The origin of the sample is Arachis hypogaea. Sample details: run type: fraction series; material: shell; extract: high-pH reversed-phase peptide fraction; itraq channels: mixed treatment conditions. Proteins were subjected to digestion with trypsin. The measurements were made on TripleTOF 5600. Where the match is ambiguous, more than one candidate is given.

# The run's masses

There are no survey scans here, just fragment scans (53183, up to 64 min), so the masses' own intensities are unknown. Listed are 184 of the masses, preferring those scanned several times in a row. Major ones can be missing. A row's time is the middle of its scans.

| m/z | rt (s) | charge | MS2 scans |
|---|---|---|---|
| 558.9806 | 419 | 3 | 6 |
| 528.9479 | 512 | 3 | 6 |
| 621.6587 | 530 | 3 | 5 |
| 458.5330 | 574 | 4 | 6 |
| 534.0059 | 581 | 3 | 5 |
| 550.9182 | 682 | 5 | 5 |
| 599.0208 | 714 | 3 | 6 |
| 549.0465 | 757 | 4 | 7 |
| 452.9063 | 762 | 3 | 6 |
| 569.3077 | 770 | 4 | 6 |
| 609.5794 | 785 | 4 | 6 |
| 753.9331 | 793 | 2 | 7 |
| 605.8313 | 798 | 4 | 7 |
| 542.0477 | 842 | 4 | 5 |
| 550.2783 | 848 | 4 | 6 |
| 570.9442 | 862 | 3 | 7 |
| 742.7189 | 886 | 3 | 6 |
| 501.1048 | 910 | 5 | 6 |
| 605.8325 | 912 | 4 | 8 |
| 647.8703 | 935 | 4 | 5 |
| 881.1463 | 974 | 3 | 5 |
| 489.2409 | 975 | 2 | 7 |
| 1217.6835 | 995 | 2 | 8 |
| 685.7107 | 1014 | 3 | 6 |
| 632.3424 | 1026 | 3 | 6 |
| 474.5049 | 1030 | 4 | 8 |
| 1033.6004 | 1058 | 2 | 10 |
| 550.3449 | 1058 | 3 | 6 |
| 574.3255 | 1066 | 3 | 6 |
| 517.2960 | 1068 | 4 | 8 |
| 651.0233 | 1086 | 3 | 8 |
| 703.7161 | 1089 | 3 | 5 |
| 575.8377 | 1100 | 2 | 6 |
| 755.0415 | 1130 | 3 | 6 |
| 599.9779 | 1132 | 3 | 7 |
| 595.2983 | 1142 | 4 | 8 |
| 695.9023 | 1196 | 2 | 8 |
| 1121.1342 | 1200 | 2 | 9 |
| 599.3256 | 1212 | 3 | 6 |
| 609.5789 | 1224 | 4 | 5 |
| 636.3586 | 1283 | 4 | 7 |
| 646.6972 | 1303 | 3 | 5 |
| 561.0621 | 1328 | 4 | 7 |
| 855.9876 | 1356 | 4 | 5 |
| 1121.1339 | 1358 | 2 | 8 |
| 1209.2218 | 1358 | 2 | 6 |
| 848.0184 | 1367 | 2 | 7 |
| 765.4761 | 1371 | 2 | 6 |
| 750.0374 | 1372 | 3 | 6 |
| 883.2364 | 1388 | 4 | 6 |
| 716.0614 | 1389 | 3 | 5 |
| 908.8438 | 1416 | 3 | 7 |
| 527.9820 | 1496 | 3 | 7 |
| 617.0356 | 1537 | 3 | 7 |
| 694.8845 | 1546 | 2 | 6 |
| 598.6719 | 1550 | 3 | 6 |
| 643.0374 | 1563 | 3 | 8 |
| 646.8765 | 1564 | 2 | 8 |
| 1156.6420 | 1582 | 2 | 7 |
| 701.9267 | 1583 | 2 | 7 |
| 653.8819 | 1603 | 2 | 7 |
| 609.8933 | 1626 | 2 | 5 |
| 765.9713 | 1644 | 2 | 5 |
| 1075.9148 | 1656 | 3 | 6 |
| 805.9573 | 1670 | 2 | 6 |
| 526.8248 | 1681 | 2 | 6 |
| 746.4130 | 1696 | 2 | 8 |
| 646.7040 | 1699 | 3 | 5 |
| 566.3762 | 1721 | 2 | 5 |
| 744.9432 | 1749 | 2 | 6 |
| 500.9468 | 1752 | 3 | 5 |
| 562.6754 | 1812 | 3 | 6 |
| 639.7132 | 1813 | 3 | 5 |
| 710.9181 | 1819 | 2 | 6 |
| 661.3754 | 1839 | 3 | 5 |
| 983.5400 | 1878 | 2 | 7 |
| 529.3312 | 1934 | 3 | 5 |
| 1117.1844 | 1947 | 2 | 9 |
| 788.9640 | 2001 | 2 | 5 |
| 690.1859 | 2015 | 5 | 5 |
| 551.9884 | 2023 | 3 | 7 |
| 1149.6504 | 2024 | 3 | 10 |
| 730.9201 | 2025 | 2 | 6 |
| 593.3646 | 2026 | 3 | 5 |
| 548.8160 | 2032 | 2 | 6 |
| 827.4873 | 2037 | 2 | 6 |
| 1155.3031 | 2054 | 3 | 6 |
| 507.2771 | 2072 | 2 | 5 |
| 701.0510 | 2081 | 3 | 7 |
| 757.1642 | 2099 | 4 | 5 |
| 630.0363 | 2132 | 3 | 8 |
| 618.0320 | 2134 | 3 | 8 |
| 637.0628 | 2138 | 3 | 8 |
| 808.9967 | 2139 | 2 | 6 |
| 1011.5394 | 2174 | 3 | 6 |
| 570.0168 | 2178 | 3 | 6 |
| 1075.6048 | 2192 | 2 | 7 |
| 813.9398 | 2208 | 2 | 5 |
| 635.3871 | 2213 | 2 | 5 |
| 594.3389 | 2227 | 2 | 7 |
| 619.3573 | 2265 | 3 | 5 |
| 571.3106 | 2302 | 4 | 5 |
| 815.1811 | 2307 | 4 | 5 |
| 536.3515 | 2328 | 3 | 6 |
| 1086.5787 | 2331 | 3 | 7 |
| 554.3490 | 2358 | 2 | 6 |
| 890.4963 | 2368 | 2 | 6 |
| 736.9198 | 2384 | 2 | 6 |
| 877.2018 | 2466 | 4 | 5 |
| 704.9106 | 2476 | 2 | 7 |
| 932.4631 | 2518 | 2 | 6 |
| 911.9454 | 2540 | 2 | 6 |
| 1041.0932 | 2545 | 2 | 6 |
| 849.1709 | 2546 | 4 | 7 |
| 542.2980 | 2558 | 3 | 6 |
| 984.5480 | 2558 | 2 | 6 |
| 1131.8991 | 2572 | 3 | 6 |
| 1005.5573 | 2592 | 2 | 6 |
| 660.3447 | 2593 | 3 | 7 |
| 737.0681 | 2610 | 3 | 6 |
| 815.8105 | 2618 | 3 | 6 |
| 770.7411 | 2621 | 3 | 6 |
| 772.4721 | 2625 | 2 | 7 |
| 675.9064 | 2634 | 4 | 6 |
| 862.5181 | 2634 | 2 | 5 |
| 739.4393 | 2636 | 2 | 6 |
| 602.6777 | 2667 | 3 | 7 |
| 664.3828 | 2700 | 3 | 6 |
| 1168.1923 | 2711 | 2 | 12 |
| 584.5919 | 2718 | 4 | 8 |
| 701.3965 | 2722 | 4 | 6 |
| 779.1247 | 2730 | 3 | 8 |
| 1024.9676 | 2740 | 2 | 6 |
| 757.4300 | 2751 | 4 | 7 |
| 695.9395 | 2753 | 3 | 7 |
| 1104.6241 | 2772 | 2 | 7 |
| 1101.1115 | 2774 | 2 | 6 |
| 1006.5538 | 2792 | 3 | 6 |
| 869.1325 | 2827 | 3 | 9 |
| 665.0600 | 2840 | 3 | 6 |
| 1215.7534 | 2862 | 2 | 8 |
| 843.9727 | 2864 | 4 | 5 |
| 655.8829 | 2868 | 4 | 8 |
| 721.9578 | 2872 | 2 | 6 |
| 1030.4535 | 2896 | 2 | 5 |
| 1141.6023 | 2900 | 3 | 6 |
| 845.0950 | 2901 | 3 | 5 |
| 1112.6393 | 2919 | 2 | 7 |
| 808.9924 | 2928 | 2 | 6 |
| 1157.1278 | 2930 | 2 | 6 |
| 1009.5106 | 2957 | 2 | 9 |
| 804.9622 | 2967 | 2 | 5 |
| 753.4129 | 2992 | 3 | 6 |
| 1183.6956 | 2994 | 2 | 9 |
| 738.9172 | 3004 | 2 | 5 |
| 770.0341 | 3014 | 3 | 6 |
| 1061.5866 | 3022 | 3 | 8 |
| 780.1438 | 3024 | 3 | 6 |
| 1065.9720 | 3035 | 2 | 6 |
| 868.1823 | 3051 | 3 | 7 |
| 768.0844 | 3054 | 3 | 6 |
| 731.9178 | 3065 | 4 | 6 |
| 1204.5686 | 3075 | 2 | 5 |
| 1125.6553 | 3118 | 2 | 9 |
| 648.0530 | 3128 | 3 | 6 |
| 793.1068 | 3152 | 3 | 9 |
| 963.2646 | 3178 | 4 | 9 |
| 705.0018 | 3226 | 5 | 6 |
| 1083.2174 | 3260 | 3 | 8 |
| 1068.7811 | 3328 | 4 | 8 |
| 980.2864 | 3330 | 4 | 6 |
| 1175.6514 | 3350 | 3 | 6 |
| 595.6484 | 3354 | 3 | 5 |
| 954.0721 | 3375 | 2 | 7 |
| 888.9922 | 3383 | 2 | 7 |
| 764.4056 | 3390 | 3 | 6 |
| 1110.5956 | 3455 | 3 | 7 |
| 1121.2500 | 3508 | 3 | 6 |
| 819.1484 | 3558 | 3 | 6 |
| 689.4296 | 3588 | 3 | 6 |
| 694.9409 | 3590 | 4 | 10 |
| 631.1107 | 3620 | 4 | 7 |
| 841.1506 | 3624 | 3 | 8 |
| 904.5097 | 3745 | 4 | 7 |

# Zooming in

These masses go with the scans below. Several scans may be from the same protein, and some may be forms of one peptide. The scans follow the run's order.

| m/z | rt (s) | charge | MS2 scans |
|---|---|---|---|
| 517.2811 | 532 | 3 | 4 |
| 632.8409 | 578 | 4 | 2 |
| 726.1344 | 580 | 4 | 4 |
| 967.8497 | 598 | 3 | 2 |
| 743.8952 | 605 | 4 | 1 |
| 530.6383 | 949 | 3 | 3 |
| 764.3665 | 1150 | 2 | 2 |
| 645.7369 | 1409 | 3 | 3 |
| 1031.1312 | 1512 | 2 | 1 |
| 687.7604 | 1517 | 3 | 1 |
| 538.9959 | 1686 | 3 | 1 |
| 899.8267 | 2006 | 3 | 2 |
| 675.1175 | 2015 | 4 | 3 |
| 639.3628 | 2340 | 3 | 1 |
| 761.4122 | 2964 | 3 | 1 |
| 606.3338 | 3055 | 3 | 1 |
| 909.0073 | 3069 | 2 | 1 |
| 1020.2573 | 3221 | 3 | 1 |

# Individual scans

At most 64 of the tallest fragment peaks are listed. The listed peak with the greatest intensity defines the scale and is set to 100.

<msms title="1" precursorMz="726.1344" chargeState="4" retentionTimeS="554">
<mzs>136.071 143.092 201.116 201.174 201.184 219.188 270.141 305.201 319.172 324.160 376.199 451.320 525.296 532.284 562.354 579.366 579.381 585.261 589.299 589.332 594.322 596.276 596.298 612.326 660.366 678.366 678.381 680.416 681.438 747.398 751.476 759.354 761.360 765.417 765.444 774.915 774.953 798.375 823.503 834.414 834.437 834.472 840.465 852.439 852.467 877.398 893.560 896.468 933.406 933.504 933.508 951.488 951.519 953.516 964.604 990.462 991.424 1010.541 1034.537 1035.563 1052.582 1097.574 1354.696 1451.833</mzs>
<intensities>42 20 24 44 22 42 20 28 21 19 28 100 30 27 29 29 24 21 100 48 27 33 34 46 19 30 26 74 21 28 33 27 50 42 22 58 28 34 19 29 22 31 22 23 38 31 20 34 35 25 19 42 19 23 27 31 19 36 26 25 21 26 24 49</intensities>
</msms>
Fragment assignments:
y1: 451.32
y2-NH3: 562.35
y2: 579.38
b3-H2O: 589.33
b4-H2O: 660.37
b4: 678.37
y3: 680.42
b5-H2O: 747.40
y4: 751.48
b5: 765.42
y13++: 774.92
b6-H2O: 834.44
b6: 852.44
b7-H2O: 933.50
b7: 951.52
b8-H2O: 1034.54
y11: 1354.70
Matches: {"(itraq8)-SQSASSVTVDSPPESSSAAAATQK(itraq8)": "highly likely"}
Protein: dihydroxy-acid dehydratase (Ahy_A04g021271, A0A445DJW8)

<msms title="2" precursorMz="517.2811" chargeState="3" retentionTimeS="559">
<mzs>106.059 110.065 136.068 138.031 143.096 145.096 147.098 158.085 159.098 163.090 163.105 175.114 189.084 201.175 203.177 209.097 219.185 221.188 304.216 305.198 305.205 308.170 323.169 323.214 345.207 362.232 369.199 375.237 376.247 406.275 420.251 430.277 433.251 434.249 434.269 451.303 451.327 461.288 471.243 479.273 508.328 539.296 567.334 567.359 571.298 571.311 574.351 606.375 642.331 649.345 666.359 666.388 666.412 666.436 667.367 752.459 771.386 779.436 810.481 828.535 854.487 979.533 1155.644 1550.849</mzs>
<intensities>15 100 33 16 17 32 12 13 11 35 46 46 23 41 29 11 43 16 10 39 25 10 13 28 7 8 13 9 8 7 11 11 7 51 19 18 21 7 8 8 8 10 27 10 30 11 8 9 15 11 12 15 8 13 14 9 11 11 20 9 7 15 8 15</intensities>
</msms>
Fragment assignments:
y3: 375.24
b1: 434.25
b2: 571.31
y5: 666.36
b4: 771.39
y6: 779.44
y8: 979.53
Matches: {"(itraq8)-EHAEIQYVTR": "highly likely"}
Protein: peptidylprolyl isomerase (Ahy_B07g088718, A0A444YFA4)

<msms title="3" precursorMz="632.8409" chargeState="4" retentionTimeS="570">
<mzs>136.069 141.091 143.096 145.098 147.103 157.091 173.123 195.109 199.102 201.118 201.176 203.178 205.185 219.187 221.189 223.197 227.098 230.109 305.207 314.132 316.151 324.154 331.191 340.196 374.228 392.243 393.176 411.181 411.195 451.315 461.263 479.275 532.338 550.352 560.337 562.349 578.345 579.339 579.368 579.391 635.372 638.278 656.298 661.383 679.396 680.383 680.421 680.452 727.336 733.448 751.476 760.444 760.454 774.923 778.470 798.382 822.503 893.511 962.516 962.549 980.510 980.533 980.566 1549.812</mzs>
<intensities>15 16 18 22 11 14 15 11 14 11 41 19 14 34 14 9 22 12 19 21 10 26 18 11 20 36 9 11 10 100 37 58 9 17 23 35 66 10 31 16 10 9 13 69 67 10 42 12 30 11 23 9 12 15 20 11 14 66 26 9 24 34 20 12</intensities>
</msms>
Relative to scan 1, the neutral mass is about 373.17 Da lighter. The peaks in common include that scan's y1, y2, y3, y4 and y13++. Shifted by that mass: scan 1's b5 to 392.24 (b1 here), b6 to 479.28 (b2 here), b7 to 578.35 (b3 here).
Fragment assignments:
internal PES: 314.13
internal TVD: 316.15
internal PPE: 324.15
b1: 392.24
y1: 451.32
b2-H2O: 461.26
b2: 479.28
a3: 550.35
b3-H2O: 560.34
y2-NH3: 562.35
b3: 578.35
y2: 579.37
b4-H2O: 661.38
b4: 679.40
y3: 680.42
y4-H2O: 733.45
y4: 751.48
b5-H2O: 760.45
y13++: 774.92
b5: 778.47
y5: 822.50
b7-H2O: 962.52
b7: 980.51
Matches: {"(itraq8)-SSVTVDSPPESSSAAAATQK(itraq8)": "almost certain"}
Protein: dihydroxy-acid dehydratase (Ahy_A04g021271, A0A445DJW8)

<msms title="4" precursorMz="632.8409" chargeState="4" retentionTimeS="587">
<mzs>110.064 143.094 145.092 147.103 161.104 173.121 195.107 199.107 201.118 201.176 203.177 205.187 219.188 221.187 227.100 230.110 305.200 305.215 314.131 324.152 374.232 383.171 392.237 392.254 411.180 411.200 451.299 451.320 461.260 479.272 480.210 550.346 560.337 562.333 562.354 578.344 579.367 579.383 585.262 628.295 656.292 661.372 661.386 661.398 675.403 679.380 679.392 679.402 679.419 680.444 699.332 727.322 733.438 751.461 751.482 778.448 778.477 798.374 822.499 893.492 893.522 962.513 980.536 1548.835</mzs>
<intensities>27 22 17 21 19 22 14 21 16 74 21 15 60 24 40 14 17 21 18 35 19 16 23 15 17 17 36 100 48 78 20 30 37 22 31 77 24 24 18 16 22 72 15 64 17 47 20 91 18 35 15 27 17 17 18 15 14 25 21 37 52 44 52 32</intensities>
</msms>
The same precursor as scan 3 and at about the same time. Recurring here: that scan's b1, b2, b3, b4, y1, y4 and y5.
Fragment assignments:
intact tag: 305.22
b1: 392.24
y1: 451.32
b2-H2O: 461.26
b2: 479.27
a3: 550.35
b3-H2O: 560.34
y2-NH3: 562.35
b3: 578.34
y2: 579.38
b4-H2O: 661.39
b4: 679.39
y4-H2O: 733.44
y4: 751.46
b5: 778.45
y5: 822.50
b6: 893.49
y6: 893.52
b7-H2O: 962.51
b7: 980.54
y13: 1548.84
Matches: {"(itraq8)-SSVTVDSPPESSSAAAATQK(itraq8)": "almost certain"}
Protein: dihydroxy-acid dehydratase (Ahy_A04g021271, A0A445DJW8)

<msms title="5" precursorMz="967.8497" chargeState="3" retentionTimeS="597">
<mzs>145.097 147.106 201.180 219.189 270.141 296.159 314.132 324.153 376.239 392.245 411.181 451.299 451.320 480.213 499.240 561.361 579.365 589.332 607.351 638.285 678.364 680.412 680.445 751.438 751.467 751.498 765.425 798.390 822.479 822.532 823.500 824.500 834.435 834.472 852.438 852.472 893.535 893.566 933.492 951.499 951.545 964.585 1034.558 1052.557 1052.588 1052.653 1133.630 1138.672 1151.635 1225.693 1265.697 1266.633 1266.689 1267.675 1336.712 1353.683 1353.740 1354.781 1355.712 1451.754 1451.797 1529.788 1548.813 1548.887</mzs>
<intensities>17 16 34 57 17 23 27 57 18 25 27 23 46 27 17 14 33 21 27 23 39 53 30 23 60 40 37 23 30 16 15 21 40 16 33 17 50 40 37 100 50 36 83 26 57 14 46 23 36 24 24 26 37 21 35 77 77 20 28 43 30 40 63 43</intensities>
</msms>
The same neutral mass as scan 1, in a different charge state. Recurring here: scan 1's b4, b6, b7, y1, y3 and y4.
Fragment assignments:
internal PES: 314.13
internal PPE: 324.15
y4++: 376.24
b1: 392.25
y1: 451.32
y2: 579.37
b3-H2O: 589.33
b4: 678.36
y3: 680.41
y4: 751.47
b6-H2O: 834.44
b6: 852.44
y6: 893.54
b7-H2O: 933.49
b7: 951.50
y7: 964.59
b8-H2O: 1034.56
b8: 1052.56
b9-H2O: 1133.63
b9: 1151.64
y10: 1225.69
b10: 1266.63
y11-H2O: 1336.71
b11: 1353.68
y12: 1451.75
b13-H2O: 1529.79
y13: 1548.81
Matches: {"(itraq8)-SQSASSVTVDSPPESSSAAAATQK(itraq8)": "almost certain"}
Protein: dihydroxy-acid dehydratase (Ahy_A04g021271, A0A445DJW8)

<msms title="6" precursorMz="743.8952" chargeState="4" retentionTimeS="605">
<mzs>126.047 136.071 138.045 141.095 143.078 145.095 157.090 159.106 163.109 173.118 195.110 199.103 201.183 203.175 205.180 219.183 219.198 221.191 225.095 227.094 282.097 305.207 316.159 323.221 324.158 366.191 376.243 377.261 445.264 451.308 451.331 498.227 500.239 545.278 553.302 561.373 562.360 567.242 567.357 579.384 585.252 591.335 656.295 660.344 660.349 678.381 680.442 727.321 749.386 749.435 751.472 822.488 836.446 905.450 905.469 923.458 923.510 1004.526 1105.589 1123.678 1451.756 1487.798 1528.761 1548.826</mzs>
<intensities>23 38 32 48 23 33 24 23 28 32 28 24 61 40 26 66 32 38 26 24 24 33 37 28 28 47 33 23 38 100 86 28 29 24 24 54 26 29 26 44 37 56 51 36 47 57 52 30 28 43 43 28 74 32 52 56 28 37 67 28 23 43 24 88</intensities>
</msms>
Compared with scan 5, this peptide measures about 71.02 Da heavier. Shared peaks include that scan's y4, y12 and y13. Moved by the same mass: scan 5's b6 to 923.46 (b7 here).
Fragment assignments:
internal PPE: 324.16
b1: 376.24
b2-H2O: 445.26
y2-NH3: 562.36
y2: 579.38
internal PPESSS: 585.25
b3: 591.34
b4-H2O: 660.35
b4: 678.38
y4: 751.47
y5: 822.49
b6: 836.45
b7-H2O: 905.47
b7: 923.46
b8-H2O: 1004.53
b9-H2O: 1105.59
y12: 1451.76
y13: 1548.83
Matches: {"(itraq8)-ASQSASSVTVDSPPESSSAAAATQK(itraq8)": "highly likely"}
Protein: dihydroxy-acid dehydratase (Ahy_A04g021271, A0A445DJW8)

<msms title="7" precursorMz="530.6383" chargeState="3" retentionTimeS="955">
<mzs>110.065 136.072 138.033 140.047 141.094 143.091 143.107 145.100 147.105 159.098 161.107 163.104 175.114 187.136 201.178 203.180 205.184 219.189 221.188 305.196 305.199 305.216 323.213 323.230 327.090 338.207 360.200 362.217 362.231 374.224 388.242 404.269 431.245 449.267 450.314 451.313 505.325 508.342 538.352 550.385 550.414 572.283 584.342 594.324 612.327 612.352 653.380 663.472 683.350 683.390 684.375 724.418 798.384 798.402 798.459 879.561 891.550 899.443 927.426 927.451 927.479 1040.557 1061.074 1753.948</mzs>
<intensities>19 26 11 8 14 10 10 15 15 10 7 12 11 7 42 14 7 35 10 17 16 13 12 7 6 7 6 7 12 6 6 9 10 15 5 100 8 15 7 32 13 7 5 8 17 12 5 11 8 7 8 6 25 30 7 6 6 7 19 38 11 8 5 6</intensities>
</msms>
Fragment assignments:
b1: 362.23
y4-NH3++: 388.24
b2: 449.27
y1: 451.31
y2: 550.39
a3: 584.34
b3-H2O: 594.32
b3: 612.33
y3: 663.47
b5: 798.40
a6: 899.44
b6: 927.43
Matches: {"(itraq8)-GSYADELVK(itraq8)": "almost certain"}
Protein: Fructose-bisphosphate aldolase (Ahy_A03g016352, A0A445E365)

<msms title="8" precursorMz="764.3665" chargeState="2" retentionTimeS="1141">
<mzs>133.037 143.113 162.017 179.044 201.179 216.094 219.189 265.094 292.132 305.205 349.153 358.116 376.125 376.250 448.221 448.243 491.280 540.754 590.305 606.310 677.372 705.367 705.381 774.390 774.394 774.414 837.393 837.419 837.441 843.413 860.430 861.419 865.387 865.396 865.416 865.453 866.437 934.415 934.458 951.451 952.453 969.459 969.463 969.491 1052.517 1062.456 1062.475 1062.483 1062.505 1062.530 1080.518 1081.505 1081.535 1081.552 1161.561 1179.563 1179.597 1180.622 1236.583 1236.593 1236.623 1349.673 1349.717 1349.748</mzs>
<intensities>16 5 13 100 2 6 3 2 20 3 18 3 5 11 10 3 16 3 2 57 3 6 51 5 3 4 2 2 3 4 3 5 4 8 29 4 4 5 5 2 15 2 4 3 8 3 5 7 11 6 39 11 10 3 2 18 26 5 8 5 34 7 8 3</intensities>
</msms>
Fragment assignments:
y2: 292.13
y3: 349.15
b1: 376.25
y4: 448.22
b2: 491.28
b3: 606.31
b4: 705.37
b5: 865.40
b6-H2O: 934.42
b6: 952.45
b7-H2O: 1062.48
b8-H2O: 1161.56
b8: 1179.56
b9: 1236.58
b10: 1349.67
Matches: {"(itraq8)-ADDVC(cam)SQVGLC(cam)": "almost certain"}
Protein: Aspartic proteinase (Ahy_A09g045024, A0A445BLC4)

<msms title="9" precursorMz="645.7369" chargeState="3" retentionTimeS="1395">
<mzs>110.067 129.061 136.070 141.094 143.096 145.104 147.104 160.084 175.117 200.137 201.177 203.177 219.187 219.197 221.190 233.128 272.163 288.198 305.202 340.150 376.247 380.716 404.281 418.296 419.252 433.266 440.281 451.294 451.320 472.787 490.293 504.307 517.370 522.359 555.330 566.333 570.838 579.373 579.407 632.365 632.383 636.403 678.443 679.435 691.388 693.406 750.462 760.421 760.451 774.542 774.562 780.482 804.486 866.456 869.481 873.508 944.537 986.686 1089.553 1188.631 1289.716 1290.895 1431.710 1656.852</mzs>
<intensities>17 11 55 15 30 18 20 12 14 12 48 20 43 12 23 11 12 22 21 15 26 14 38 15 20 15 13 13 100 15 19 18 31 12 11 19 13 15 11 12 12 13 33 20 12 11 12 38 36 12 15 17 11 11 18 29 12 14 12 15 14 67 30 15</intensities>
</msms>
Fragment assignments:
b1: 376.25
b2: 433.27
y1: 451.32
b3: 504.31
y2: 579.37
b4: 632.37
y3: 678.44
b5: 760.42
y12++: 780.48
b6: 873.51
b7: 944.54
Matches: {"(itraq8)-AGAQQLALTVVQK(itraq8)": "almost certain"}
Protein: RAN GTPase-activating protein (Ahy_B09g100093, A0A444XVP1)

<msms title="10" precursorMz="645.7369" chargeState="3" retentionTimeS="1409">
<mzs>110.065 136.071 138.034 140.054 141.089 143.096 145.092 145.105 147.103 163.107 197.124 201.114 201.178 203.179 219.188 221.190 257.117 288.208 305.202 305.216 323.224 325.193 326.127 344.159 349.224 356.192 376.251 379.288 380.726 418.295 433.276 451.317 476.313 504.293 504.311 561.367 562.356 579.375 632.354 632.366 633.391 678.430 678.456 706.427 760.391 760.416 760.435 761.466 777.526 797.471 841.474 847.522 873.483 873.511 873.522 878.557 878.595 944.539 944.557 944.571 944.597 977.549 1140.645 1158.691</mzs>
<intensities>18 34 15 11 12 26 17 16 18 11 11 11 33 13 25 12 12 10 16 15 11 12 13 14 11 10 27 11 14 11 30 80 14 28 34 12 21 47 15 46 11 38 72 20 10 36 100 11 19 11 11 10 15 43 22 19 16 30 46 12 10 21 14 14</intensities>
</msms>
The same precursor as scan 9 and at about the same time. Recurring here: scan 9's b3, b4, b5, b6, b7, y1, y2 and y3.
Fragment assignments:
intact tag: 305.22
b1: 376.25
b2: 433.28
y1: 451.32
a3: 476.31
b3: 504.31
y2-H2O: 561.37
y2-NH3: 562.36
y2: 579.38
b4: 632.37
y3: 678.46
b5: 760.42
y4: 777.53
b6: 873.51
y5: 878.56
b7: 944.54
b9-H2O: 1140.65
b9: 1158.69
Matches: {"(itraq8)-AGAQQLALTVVQK(itraq8)": "almost certain"}
Protein: RAN GTPase-activating protein (Ahy_B09g100093, A0A444XVP1)

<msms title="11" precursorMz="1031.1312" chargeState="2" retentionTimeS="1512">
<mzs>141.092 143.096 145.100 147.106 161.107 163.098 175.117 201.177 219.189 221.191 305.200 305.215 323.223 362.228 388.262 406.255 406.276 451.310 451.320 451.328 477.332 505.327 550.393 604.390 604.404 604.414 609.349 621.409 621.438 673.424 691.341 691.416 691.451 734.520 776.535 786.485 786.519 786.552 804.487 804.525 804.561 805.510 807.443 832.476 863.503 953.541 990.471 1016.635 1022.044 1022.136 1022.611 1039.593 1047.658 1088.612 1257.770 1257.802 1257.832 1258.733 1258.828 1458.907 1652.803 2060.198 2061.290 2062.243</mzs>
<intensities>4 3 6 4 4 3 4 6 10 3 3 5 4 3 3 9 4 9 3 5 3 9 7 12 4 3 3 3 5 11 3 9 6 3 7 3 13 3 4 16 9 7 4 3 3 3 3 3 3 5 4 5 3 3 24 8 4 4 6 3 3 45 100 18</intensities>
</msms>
Fragment assignments:
intact tag: 305.22
b1: 406.26
y1: 451.32
a2: 477.33
b2: 505.33
y2: 550.39
b3: 604.39
b4-H2O: 673.42
b4: 691.42
y4: 734.52
b5: 804.53
parent-H2O++: 1022.14
parent-NH3++: 1022.61
y10: 1257.77
Matches: {"(itraq8)-TVVSIPNGPSALAVK(itraq8)": "almost certain"}
Protein: Fructose-bisphosphate aldolase (Ahy_A03g016352, A0A445E365)

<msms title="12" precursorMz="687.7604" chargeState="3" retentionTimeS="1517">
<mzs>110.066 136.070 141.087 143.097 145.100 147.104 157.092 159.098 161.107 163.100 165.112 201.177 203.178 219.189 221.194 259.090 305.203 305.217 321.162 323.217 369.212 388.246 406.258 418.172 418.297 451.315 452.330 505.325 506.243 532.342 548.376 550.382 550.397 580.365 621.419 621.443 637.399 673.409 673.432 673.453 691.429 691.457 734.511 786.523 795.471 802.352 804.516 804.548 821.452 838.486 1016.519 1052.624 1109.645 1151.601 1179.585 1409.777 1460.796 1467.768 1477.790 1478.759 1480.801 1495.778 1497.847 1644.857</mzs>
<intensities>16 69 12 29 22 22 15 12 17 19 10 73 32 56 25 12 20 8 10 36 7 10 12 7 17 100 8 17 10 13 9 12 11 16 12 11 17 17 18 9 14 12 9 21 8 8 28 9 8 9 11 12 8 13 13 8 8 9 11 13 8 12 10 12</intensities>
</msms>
Same neutral mass as scan 11, in a different charge state and at about the same time. Shared peaks include that scan's b1, b2, b4, b5, y1, y2 and y4.
Fragment assignments:
b1: 406.26
y1: 451.32
b2: 505.33
y2: 550.38
y3: 621.42
b4-H2O: 673.41
b4: 691.43
y4: 734.51
b5: 804.52
Matches: {"(itraq8)-TVVSIPNGPSALAVK(itraq8)": "almost certain"}
Protein: Fructose-bisphosphate aldolase (Ahy_A03g016352, A0A445E365)

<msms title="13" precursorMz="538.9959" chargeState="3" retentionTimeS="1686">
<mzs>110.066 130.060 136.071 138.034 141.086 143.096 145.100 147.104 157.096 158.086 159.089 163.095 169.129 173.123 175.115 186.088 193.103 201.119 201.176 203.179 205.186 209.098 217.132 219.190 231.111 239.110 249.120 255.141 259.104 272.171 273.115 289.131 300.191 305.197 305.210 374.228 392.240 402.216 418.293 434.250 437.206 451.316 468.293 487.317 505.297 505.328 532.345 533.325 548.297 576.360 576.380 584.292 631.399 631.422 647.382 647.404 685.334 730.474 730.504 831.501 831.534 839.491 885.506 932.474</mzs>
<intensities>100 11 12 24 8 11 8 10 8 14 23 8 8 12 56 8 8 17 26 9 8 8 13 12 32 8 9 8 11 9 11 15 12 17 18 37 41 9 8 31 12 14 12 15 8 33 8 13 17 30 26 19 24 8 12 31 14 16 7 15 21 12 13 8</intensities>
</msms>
Fragment assignments:
y2-NH3: 289.13
internal TVV: 300.19
intact tag: 305.21
b1: 392.24
y3-NH3: 402.22
b6-H2O++: 434.25
b2-H2O: 487.32
b2: 505.33
parent-NH3+++: 533.33
b3: 576.36
y5: 631.40
b4: 647.40
y6: 730.47
y7: 831.50
b6: 885.51
Matches: {"(itraq8)-SIAAHTVVLLMR": "almost certain"}
Protein: 2-C-methyl-D-erythritol 2,4-cyclodiphosphate synthase (Ahy_A05g024655, A0A445D6B6)

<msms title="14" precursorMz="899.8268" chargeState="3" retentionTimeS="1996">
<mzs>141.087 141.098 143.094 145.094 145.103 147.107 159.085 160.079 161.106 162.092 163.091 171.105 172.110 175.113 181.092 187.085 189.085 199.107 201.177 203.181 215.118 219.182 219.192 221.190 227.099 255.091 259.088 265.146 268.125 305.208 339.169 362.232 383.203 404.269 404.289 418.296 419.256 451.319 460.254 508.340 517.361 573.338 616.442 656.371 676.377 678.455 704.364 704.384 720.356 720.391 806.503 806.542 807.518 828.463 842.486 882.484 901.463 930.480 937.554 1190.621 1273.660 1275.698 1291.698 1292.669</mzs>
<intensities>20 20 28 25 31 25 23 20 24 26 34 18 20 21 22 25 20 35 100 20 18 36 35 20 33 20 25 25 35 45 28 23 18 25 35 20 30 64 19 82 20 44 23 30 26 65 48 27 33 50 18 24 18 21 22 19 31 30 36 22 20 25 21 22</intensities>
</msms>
Fragment assignments:
b1: 362.23
b2: 419.26
y1: 451.32
y2: 508.34
b4: 573.34
a5: 676.38
y4: 678.46
b5: 704.36
y6: 806.50
b7: 930.48
y7: 937.55
Matches: {"(itraq8)-GGPGMPEM(ox)LTPTSAIMGAGLGK(itraq8)": "highly likely"}
Protein: dihydroxy-acid dehydratase (Ahy_A04g021271, A0A445DJW8)

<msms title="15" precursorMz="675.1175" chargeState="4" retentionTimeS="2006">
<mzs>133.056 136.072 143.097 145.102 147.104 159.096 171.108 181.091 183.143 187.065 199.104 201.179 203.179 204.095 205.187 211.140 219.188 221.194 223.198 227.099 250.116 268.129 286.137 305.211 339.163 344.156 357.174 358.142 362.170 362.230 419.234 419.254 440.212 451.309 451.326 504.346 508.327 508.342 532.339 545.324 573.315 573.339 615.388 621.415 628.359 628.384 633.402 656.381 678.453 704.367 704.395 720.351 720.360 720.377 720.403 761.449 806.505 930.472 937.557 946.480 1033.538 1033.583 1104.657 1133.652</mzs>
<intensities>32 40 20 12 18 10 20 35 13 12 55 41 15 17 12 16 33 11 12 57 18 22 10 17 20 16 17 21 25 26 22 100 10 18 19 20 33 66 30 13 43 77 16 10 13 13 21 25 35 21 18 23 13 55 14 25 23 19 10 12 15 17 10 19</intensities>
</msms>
Same neutral mass as scan 14, in a different charge state and at about the same time. The peaks in common include scan 14's b4, b5, b7, y1, y2, y4, y6 and y7.
Fragment assignments:
internal MPE: 358.14
b1: 362.23
b2: 419.25
y1: 451.33
y2: 508.34
b4: 573.34
y3: 621.42
y4: 678.45
b5: 704.37
y6: 806.51
b7: 930.47
y7: 937.56
y8-NH3: 1033.58
y9-NH3: 1104.66
Matches: {"(itraq8)-GGPGMPEM(ox)LTPTSAIMGAGLGK(itraq8)": "more likely than not", "(itraq8)-GGPGMPEMLTPTSAIM(ox)GAGLGK(itraq8)": "less likely", "(itraq8)-GGPGM(ox)PEMLTPTSAIMGAGLGK(itraq8)": "less likely"}
Protein: dihydroxy-acid dehydratase (Ahy_A04g021271, A0A445DJW8)

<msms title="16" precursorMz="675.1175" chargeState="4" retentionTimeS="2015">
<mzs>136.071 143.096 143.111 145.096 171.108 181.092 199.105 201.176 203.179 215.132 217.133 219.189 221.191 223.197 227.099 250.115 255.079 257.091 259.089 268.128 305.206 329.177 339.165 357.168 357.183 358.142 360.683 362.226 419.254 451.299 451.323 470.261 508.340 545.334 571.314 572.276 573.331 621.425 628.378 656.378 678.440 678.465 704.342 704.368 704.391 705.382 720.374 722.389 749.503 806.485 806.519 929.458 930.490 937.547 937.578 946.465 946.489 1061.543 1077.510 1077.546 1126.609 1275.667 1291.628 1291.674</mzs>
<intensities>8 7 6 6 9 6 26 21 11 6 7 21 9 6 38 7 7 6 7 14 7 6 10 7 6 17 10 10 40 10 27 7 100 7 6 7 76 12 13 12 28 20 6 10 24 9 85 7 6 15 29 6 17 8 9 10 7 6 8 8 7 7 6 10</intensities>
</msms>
The same neutral mass as scan 14, at another charge and at about the same time. A modification may sit on another residue here, which would move the fragments between the two sites. The peaks in common include scan 14's b2, b4, y1, y2, y4, y6 and y7.
Fragment assignments:
internal PEM: 358.14
b2: 419.25
y1: 451.32
internal PTSAI: 470.26
y2: 508.34
a4: 545.33
internal PEMLT: 572.28
b4: 573.33
y3: 621.43
y4: 678.44
b5: 720.37
y6: 806.52
y7: 937.55
b7: 946.47
b8: 1077.51
b10: 1291.63
Matches: {"(itraq8)-GGPGM(ox)PEMLTPTSAIMGAGLGK(itraq8)": "almost certain"}
Protein: dihydroxy-acid dehydratase (Ahy_A04g021271, A0A445DJW8)

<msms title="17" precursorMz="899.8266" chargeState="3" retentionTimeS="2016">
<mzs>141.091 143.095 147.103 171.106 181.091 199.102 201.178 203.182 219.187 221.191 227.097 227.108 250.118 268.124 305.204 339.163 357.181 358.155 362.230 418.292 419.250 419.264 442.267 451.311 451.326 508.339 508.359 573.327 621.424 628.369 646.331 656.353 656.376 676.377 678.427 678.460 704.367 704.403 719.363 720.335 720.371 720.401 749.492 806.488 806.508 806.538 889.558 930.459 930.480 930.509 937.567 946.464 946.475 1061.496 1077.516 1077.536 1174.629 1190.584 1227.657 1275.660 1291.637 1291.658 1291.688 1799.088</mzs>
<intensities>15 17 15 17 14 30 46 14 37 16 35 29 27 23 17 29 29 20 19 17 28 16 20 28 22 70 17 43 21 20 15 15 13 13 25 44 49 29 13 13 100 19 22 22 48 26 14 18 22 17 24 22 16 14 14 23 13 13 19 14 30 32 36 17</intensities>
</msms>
The same precursor as scan 14 and at about the same time. A modification may sit on another residue here, which would move the fragments between the two sites. The peaks in common include that scan's b1, b2, b4, y1, y2 and y6.
Fragment assignments:
internal PTSA: 357.18
b1: 362.23
b2: 419.25
y1: 451.33
y2: 508.34
b4: 573.33
y3: 621.42
b5: 720.37
y5: 749.49
y6: 806.51
b7: 946.46
b8: 1077.52
b9: 1190.58
b10: 1291.64
Matches: {"(itraq8)-GGPGM(ox)PEMLTPTSAIMGAGLGK(itraq8)": "more likely than not", "(itraq8)-GGPGMPEM(ox)LTPTSAIMGAGLGK(itraq8)": "less likely"}
Protein: dihydroxy-acid dehydratase (Ahy_A04g021271, A0A445DJW8)

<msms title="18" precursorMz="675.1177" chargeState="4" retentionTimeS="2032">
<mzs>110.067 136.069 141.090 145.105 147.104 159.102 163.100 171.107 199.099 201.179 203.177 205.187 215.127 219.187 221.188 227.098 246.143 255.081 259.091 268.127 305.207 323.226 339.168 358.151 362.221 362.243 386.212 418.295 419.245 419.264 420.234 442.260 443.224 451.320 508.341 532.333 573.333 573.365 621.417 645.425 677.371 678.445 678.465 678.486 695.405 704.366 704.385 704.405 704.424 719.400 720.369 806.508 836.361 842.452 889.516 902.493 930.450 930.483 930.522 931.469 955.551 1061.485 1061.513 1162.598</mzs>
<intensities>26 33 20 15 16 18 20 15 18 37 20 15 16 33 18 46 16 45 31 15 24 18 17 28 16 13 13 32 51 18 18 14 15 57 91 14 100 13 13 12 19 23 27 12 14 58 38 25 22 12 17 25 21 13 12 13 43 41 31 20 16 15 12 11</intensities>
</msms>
Same precursor as scan 16 and at about the same time. A modification may sit on another residue here, which would move the fragments between the two sites. Shared peaks include that scan's b4, y1, y2, y3, y4 and y6.
Fragment assignments:
y1: 451.32
y2: 508.34
b4: 573.33
y3: 621.42
y4: 678.45
b5: 704.37
y6: 806.51
b7: 930.45
b8: 1061.51
Matches: {"(itraq8)-GGPGMPEMLTPTSAIM(ox)GAGLGK(itraq8)": "highly likely"}
Protein: dihydroxy-acid dehydratase (Ahy_A04g021271, A0A445DJW8)

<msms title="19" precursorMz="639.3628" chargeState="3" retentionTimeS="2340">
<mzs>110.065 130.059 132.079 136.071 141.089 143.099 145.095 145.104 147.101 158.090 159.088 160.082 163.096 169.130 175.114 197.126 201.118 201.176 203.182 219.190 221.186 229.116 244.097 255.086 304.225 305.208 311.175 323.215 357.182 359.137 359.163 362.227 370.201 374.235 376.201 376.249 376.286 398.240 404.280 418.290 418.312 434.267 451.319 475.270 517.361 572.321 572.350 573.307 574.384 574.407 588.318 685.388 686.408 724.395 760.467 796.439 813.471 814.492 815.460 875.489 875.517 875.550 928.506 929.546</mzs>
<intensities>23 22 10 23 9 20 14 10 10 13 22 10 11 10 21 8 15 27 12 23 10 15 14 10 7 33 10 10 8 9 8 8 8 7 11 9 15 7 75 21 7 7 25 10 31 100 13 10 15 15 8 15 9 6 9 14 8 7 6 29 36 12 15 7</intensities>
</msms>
Fragment assignments:
y1-NH3: 158.09
internal GWD: 359.14
y3-NH3: 359.16
y3: 376.20
a1: 376.29
b1: 404.28
y4: 475.27
b2: 517.36
y5: 572.32
b3: 574.38
y6: 685.39
b4: 760.47
y7-NH3: 796.44
y7: 813.47
b5: 875.49
Matches: {"(itraq8)-VIGWDIDQLPVNSR": "almost certain"}
Protein: Uncharacterized protein (Ahy_A07g037243, A0A445CI65)

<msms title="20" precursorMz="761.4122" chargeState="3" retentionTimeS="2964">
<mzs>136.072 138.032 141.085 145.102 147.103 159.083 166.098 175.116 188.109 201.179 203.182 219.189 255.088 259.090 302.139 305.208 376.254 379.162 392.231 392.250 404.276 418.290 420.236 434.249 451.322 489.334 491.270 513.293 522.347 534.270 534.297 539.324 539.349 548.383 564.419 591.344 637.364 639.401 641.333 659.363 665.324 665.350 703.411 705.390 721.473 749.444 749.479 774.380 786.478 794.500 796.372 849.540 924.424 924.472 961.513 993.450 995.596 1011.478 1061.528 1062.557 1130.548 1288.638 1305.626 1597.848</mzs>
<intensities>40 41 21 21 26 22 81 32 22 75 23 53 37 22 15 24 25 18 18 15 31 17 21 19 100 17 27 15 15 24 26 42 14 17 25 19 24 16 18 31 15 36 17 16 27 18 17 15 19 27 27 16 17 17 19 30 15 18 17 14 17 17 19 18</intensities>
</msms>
Fragment assignments:
y1: 175.12
b1: 392.25
b2: 539.32
y5-H2O: 641.33
y5: 659.36
b4: 749.44
y6: 774.38
b6: 995.60
y8: 1061.53
Matches: {"(itraq8)-SFPLVFPETWN(deam)QENLR": "less likely"}
Protein: peptidylprolyl isomerase (Ahy_B07g088718, A0A444YFA4), if the peptide is right

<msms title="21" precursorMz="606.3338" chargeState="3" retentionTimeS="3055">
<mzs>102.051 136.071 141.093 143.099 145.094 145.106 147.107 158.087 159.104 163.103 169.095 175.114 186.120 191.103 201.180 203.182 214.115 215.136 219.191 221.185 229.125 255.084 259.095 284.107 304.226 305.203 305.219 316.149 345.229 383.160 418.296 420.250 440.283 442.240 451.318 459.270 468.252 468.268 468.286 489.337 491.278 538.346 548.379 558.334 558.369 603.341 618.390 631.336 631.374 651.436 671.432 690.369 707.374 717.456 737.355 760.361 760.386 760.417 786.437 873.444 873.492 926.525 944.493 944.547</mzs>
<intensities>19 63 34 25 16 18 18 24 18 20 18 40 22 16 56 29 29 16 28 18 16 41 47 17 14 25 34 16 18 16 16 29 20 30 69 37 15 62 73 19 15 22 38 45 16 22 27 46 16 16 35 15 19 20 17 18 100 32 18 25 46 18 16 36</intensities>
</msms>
Fragment assignments:
internal SDL: 316.15
y3: 345.23
a1: 440.28
y4-NH3: 442.24
y4: 459.27
b1: 468.27
y5: 558.33
a2: 603.34
b2: 631.34
y6: 671.43
b3: 760.39
y7: 786.44
y8: 873.49
b5: 944.49
Matches: {"(itraq8)-YYELASDLVNVAR": "almost certain"}
Protein: Conserved oligomeric Golgi complex subunit 2 (Ahy_A01g002377, A0A445EQU8)

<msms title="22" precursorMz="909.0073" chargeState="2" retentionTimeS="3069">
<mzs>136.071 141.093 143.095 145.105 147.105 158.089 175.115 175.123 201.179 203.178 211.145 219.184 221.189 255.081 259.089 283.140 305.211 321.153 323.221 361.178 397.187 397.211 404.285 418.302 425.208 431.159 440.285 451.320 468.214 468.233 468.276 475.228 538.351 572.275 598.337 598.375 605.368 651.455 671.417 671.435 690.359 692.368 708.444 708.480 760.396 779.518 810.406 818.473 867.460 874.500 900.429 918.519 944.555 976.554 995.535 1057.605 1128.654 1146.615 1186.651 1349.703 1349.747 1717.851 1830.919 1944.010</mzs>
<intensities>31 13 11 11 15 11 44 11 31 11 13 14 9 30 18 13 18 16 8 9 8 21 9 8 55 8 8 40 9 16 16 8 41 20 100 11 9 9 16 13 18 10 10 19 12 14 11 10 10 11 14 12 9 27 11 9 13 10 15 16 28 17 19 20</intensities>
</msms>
The same neutral mass as scan 21, at another charge and at about the same time. The peaks in common include scan 21's b1, b3 and y6.
Fragment assignments:
intact tag: 305.21
a1: 440.29
b1: 468.28
y6: 671.42
b3: 760.40
y10: 1057.61
y11: 1186.65
y12: 1349.70
Matches: {"(itraq8)-YYELASDLVNVAR": "highly likely"}
Protein: Conserved oligomeric Golgi complex subunit 2 (Ahy_A01g002377, A0A445EQU8)

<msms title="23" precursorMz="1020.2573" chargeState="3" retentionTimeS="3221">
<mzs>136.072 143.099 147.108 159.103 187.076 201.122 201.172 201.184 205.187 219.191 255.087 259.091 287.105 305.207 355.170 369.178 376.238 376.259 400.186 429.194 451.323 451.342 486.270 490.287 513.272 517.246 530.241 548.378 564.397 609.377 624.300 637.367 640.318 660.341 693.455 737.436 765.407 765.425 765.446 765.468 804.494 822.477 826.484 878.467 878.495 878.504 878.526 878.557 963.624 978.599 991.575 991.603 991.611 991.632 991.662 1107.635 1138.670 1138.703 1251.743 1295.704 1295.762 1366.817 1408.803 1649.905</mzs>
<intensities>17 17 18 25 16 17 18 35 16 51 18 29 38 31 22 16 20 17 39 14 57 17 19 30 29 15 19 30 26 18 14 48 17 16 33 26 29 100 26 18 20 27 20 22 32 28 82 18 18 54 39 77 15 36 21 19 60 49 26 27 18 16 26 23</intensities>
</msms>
Fragment assignments:
y1: 451.32
b2: 490.29
y2: 564.40
a3: 609.38
b3: 637.37
y3: 693.46
b4: 765.43
y4: 822.48
b5: 878.50
b6: 991.58
y7: 1107.64
b7: 1138.67
b8: 1251.74
y9: 1295.70
y10: 1408.80
b12: 1649.91
Matches: {"(itraq8)-ANFQLLFINGNIISTEGVEELK(itraq8) picked at isotope +1": "about even", "(itraq8)-ANFQLLFIN(deam)GNIISTEGVEELK(itraq8)": "about even", "(itraq8)-ANFQLLFINGN(deam)IISTEGVEELK(itraq8)": "less likely"}
Protein: RAN GTPase-activating protein (Ahy_B09g100093, A0A444XVP1)

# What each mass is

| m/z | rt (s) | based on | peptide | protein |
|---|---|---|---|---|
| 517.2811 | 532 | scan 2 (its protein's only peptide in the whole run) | (itraq8)-EHAEIQYVTR | peptidylprolyl isomerase (A0A444YFA4) (rests on one peptide) |
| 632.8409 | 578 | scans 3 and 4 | (itraq8)-SSVTVDSPPESSSAAAATQK(itraq8) | dihydroxy-acid dehydratase (A0A445DJW8) |
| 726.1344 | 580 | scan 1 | (itraq8)-SQSASSVTVDSPPESSSAAAATQK(itraq8) | dihydroxy-acid dehydratase (A0A445DJW8) |
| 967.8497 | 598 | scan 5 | (itraq8)-SQSASSVTVDSPPESSSAAAATQK(itraq8) | dihydroxy-acid dehydratase (A0A445DJW8) |
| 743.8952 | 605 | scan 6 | (itraq8)-ASQSASSVTVDSPPESSSAAAATQK(itraq8) | dihydroxy-acid dehydratase (A0A445DJW8) |
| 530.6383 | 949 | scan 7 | (itraq8)-GSYADELVK(itraq8) | Fructose-bisphosphate aldolase (A0A445E365) |
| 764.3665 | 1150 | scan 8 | (itraq8)-ADDVC(cam)SQVGLC(cam) | Aspartic proteinase (A0A445BLC4) |
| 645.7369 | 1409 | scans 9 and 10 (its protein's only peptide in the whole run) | (itraq8)-AGAQQLALTVVQK(itraq8) | RAN GTPase-activating protein (A0A444XVP1) (rests on one peptide) |
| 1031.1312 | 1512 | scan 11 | (itraq8)-TVVSIPNGPSALAVK(itraq8) | Fructose-bisphosphate aldolase (A0A445E365) |
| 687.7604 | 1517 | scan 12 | (itraq8)-TVVSIPNGPSALAVK(itraq8) | Fructose-bisphosphate aldolase (A0A445E365) |
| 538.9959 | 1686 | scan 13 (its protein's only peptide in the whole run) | (itraq8)-SIAAHTVVLLMR | 2-C-methyl-D-erythritol 2,4-cyclodiphosphate synthase (A0A445D6B6) (rests on one peptide) |
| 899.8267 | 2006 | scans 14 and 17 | (itraq8)-GGPGMPEM(ox)LTPTSAIMGAGLGK(itraq8) | dihydroxy-acid dehydratase (A0A445DJW8) |
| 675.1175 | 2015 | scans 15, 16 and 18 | (itraq8)-GGPGM(ox)PEMLTPTSAIMGAGLGK(itraq8) | dihydroxy-acid dehydratase (A0A445DJW8) |
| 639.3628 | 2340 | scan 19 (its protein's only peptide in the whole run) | (itraq8)-VIGWDIDQLPVNSR | Uncharacterized protein (A0A445CI65) (rests on one peptide) |
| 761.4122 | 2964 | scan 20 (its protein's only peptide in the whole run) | (itraq8)-SFPLVFPETWN(deam)QENLR (only a guess) | peptidylprolyl isomerase (A0A444YFA4), if the peptide is right (rests on one peptide) |
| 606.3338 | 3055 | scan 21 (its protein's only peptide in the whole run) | (itraq8)-YYELASDLVNVAR | Conserved oligomeric Golgi complex subunit 2 (A0A445EQU8) (rests on one peptide) |
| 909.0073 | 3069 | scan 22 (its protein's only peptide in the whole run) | (itraq8)-YYELASDLVNVAR | Conserved oligomeric Golgi complex subunit 2 (A0A445EQU8) (rests on one peptide) |
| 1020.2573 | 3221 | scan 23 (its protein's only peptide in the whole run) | (itraq8)-ANFQLLFINGNIISTEGVEELK(itraq8) picked at isotope +1 (uncertain) | RAN GTPase-activating protein (A0A444XVP1) (rests on one peptide) |

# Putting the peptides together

- Scans 1, 3, 4, 5, 6, 14, 15, 16, 17 and 18: 4 peptides of dihydroxy-acid dehydratase (Ahy_A04g021271, A0A445DJW8). These scans cover residues 26-50 and 489-510 of its 606 residues.
- Scans 7, 11 and 12: 2 peptides of Fructose-bisphosphate aldolase (Ahy_A03g016352, A0A445E365). These scans cover residues 53-61 and 192-206 of its 402 residues.
- Scans 9, 10 and 23: 2 peptides of RAN GTPase-activating protein (Ahy_B09g100093, A0A444XVP1). These scans cover residues 452-486 of its 532 residues.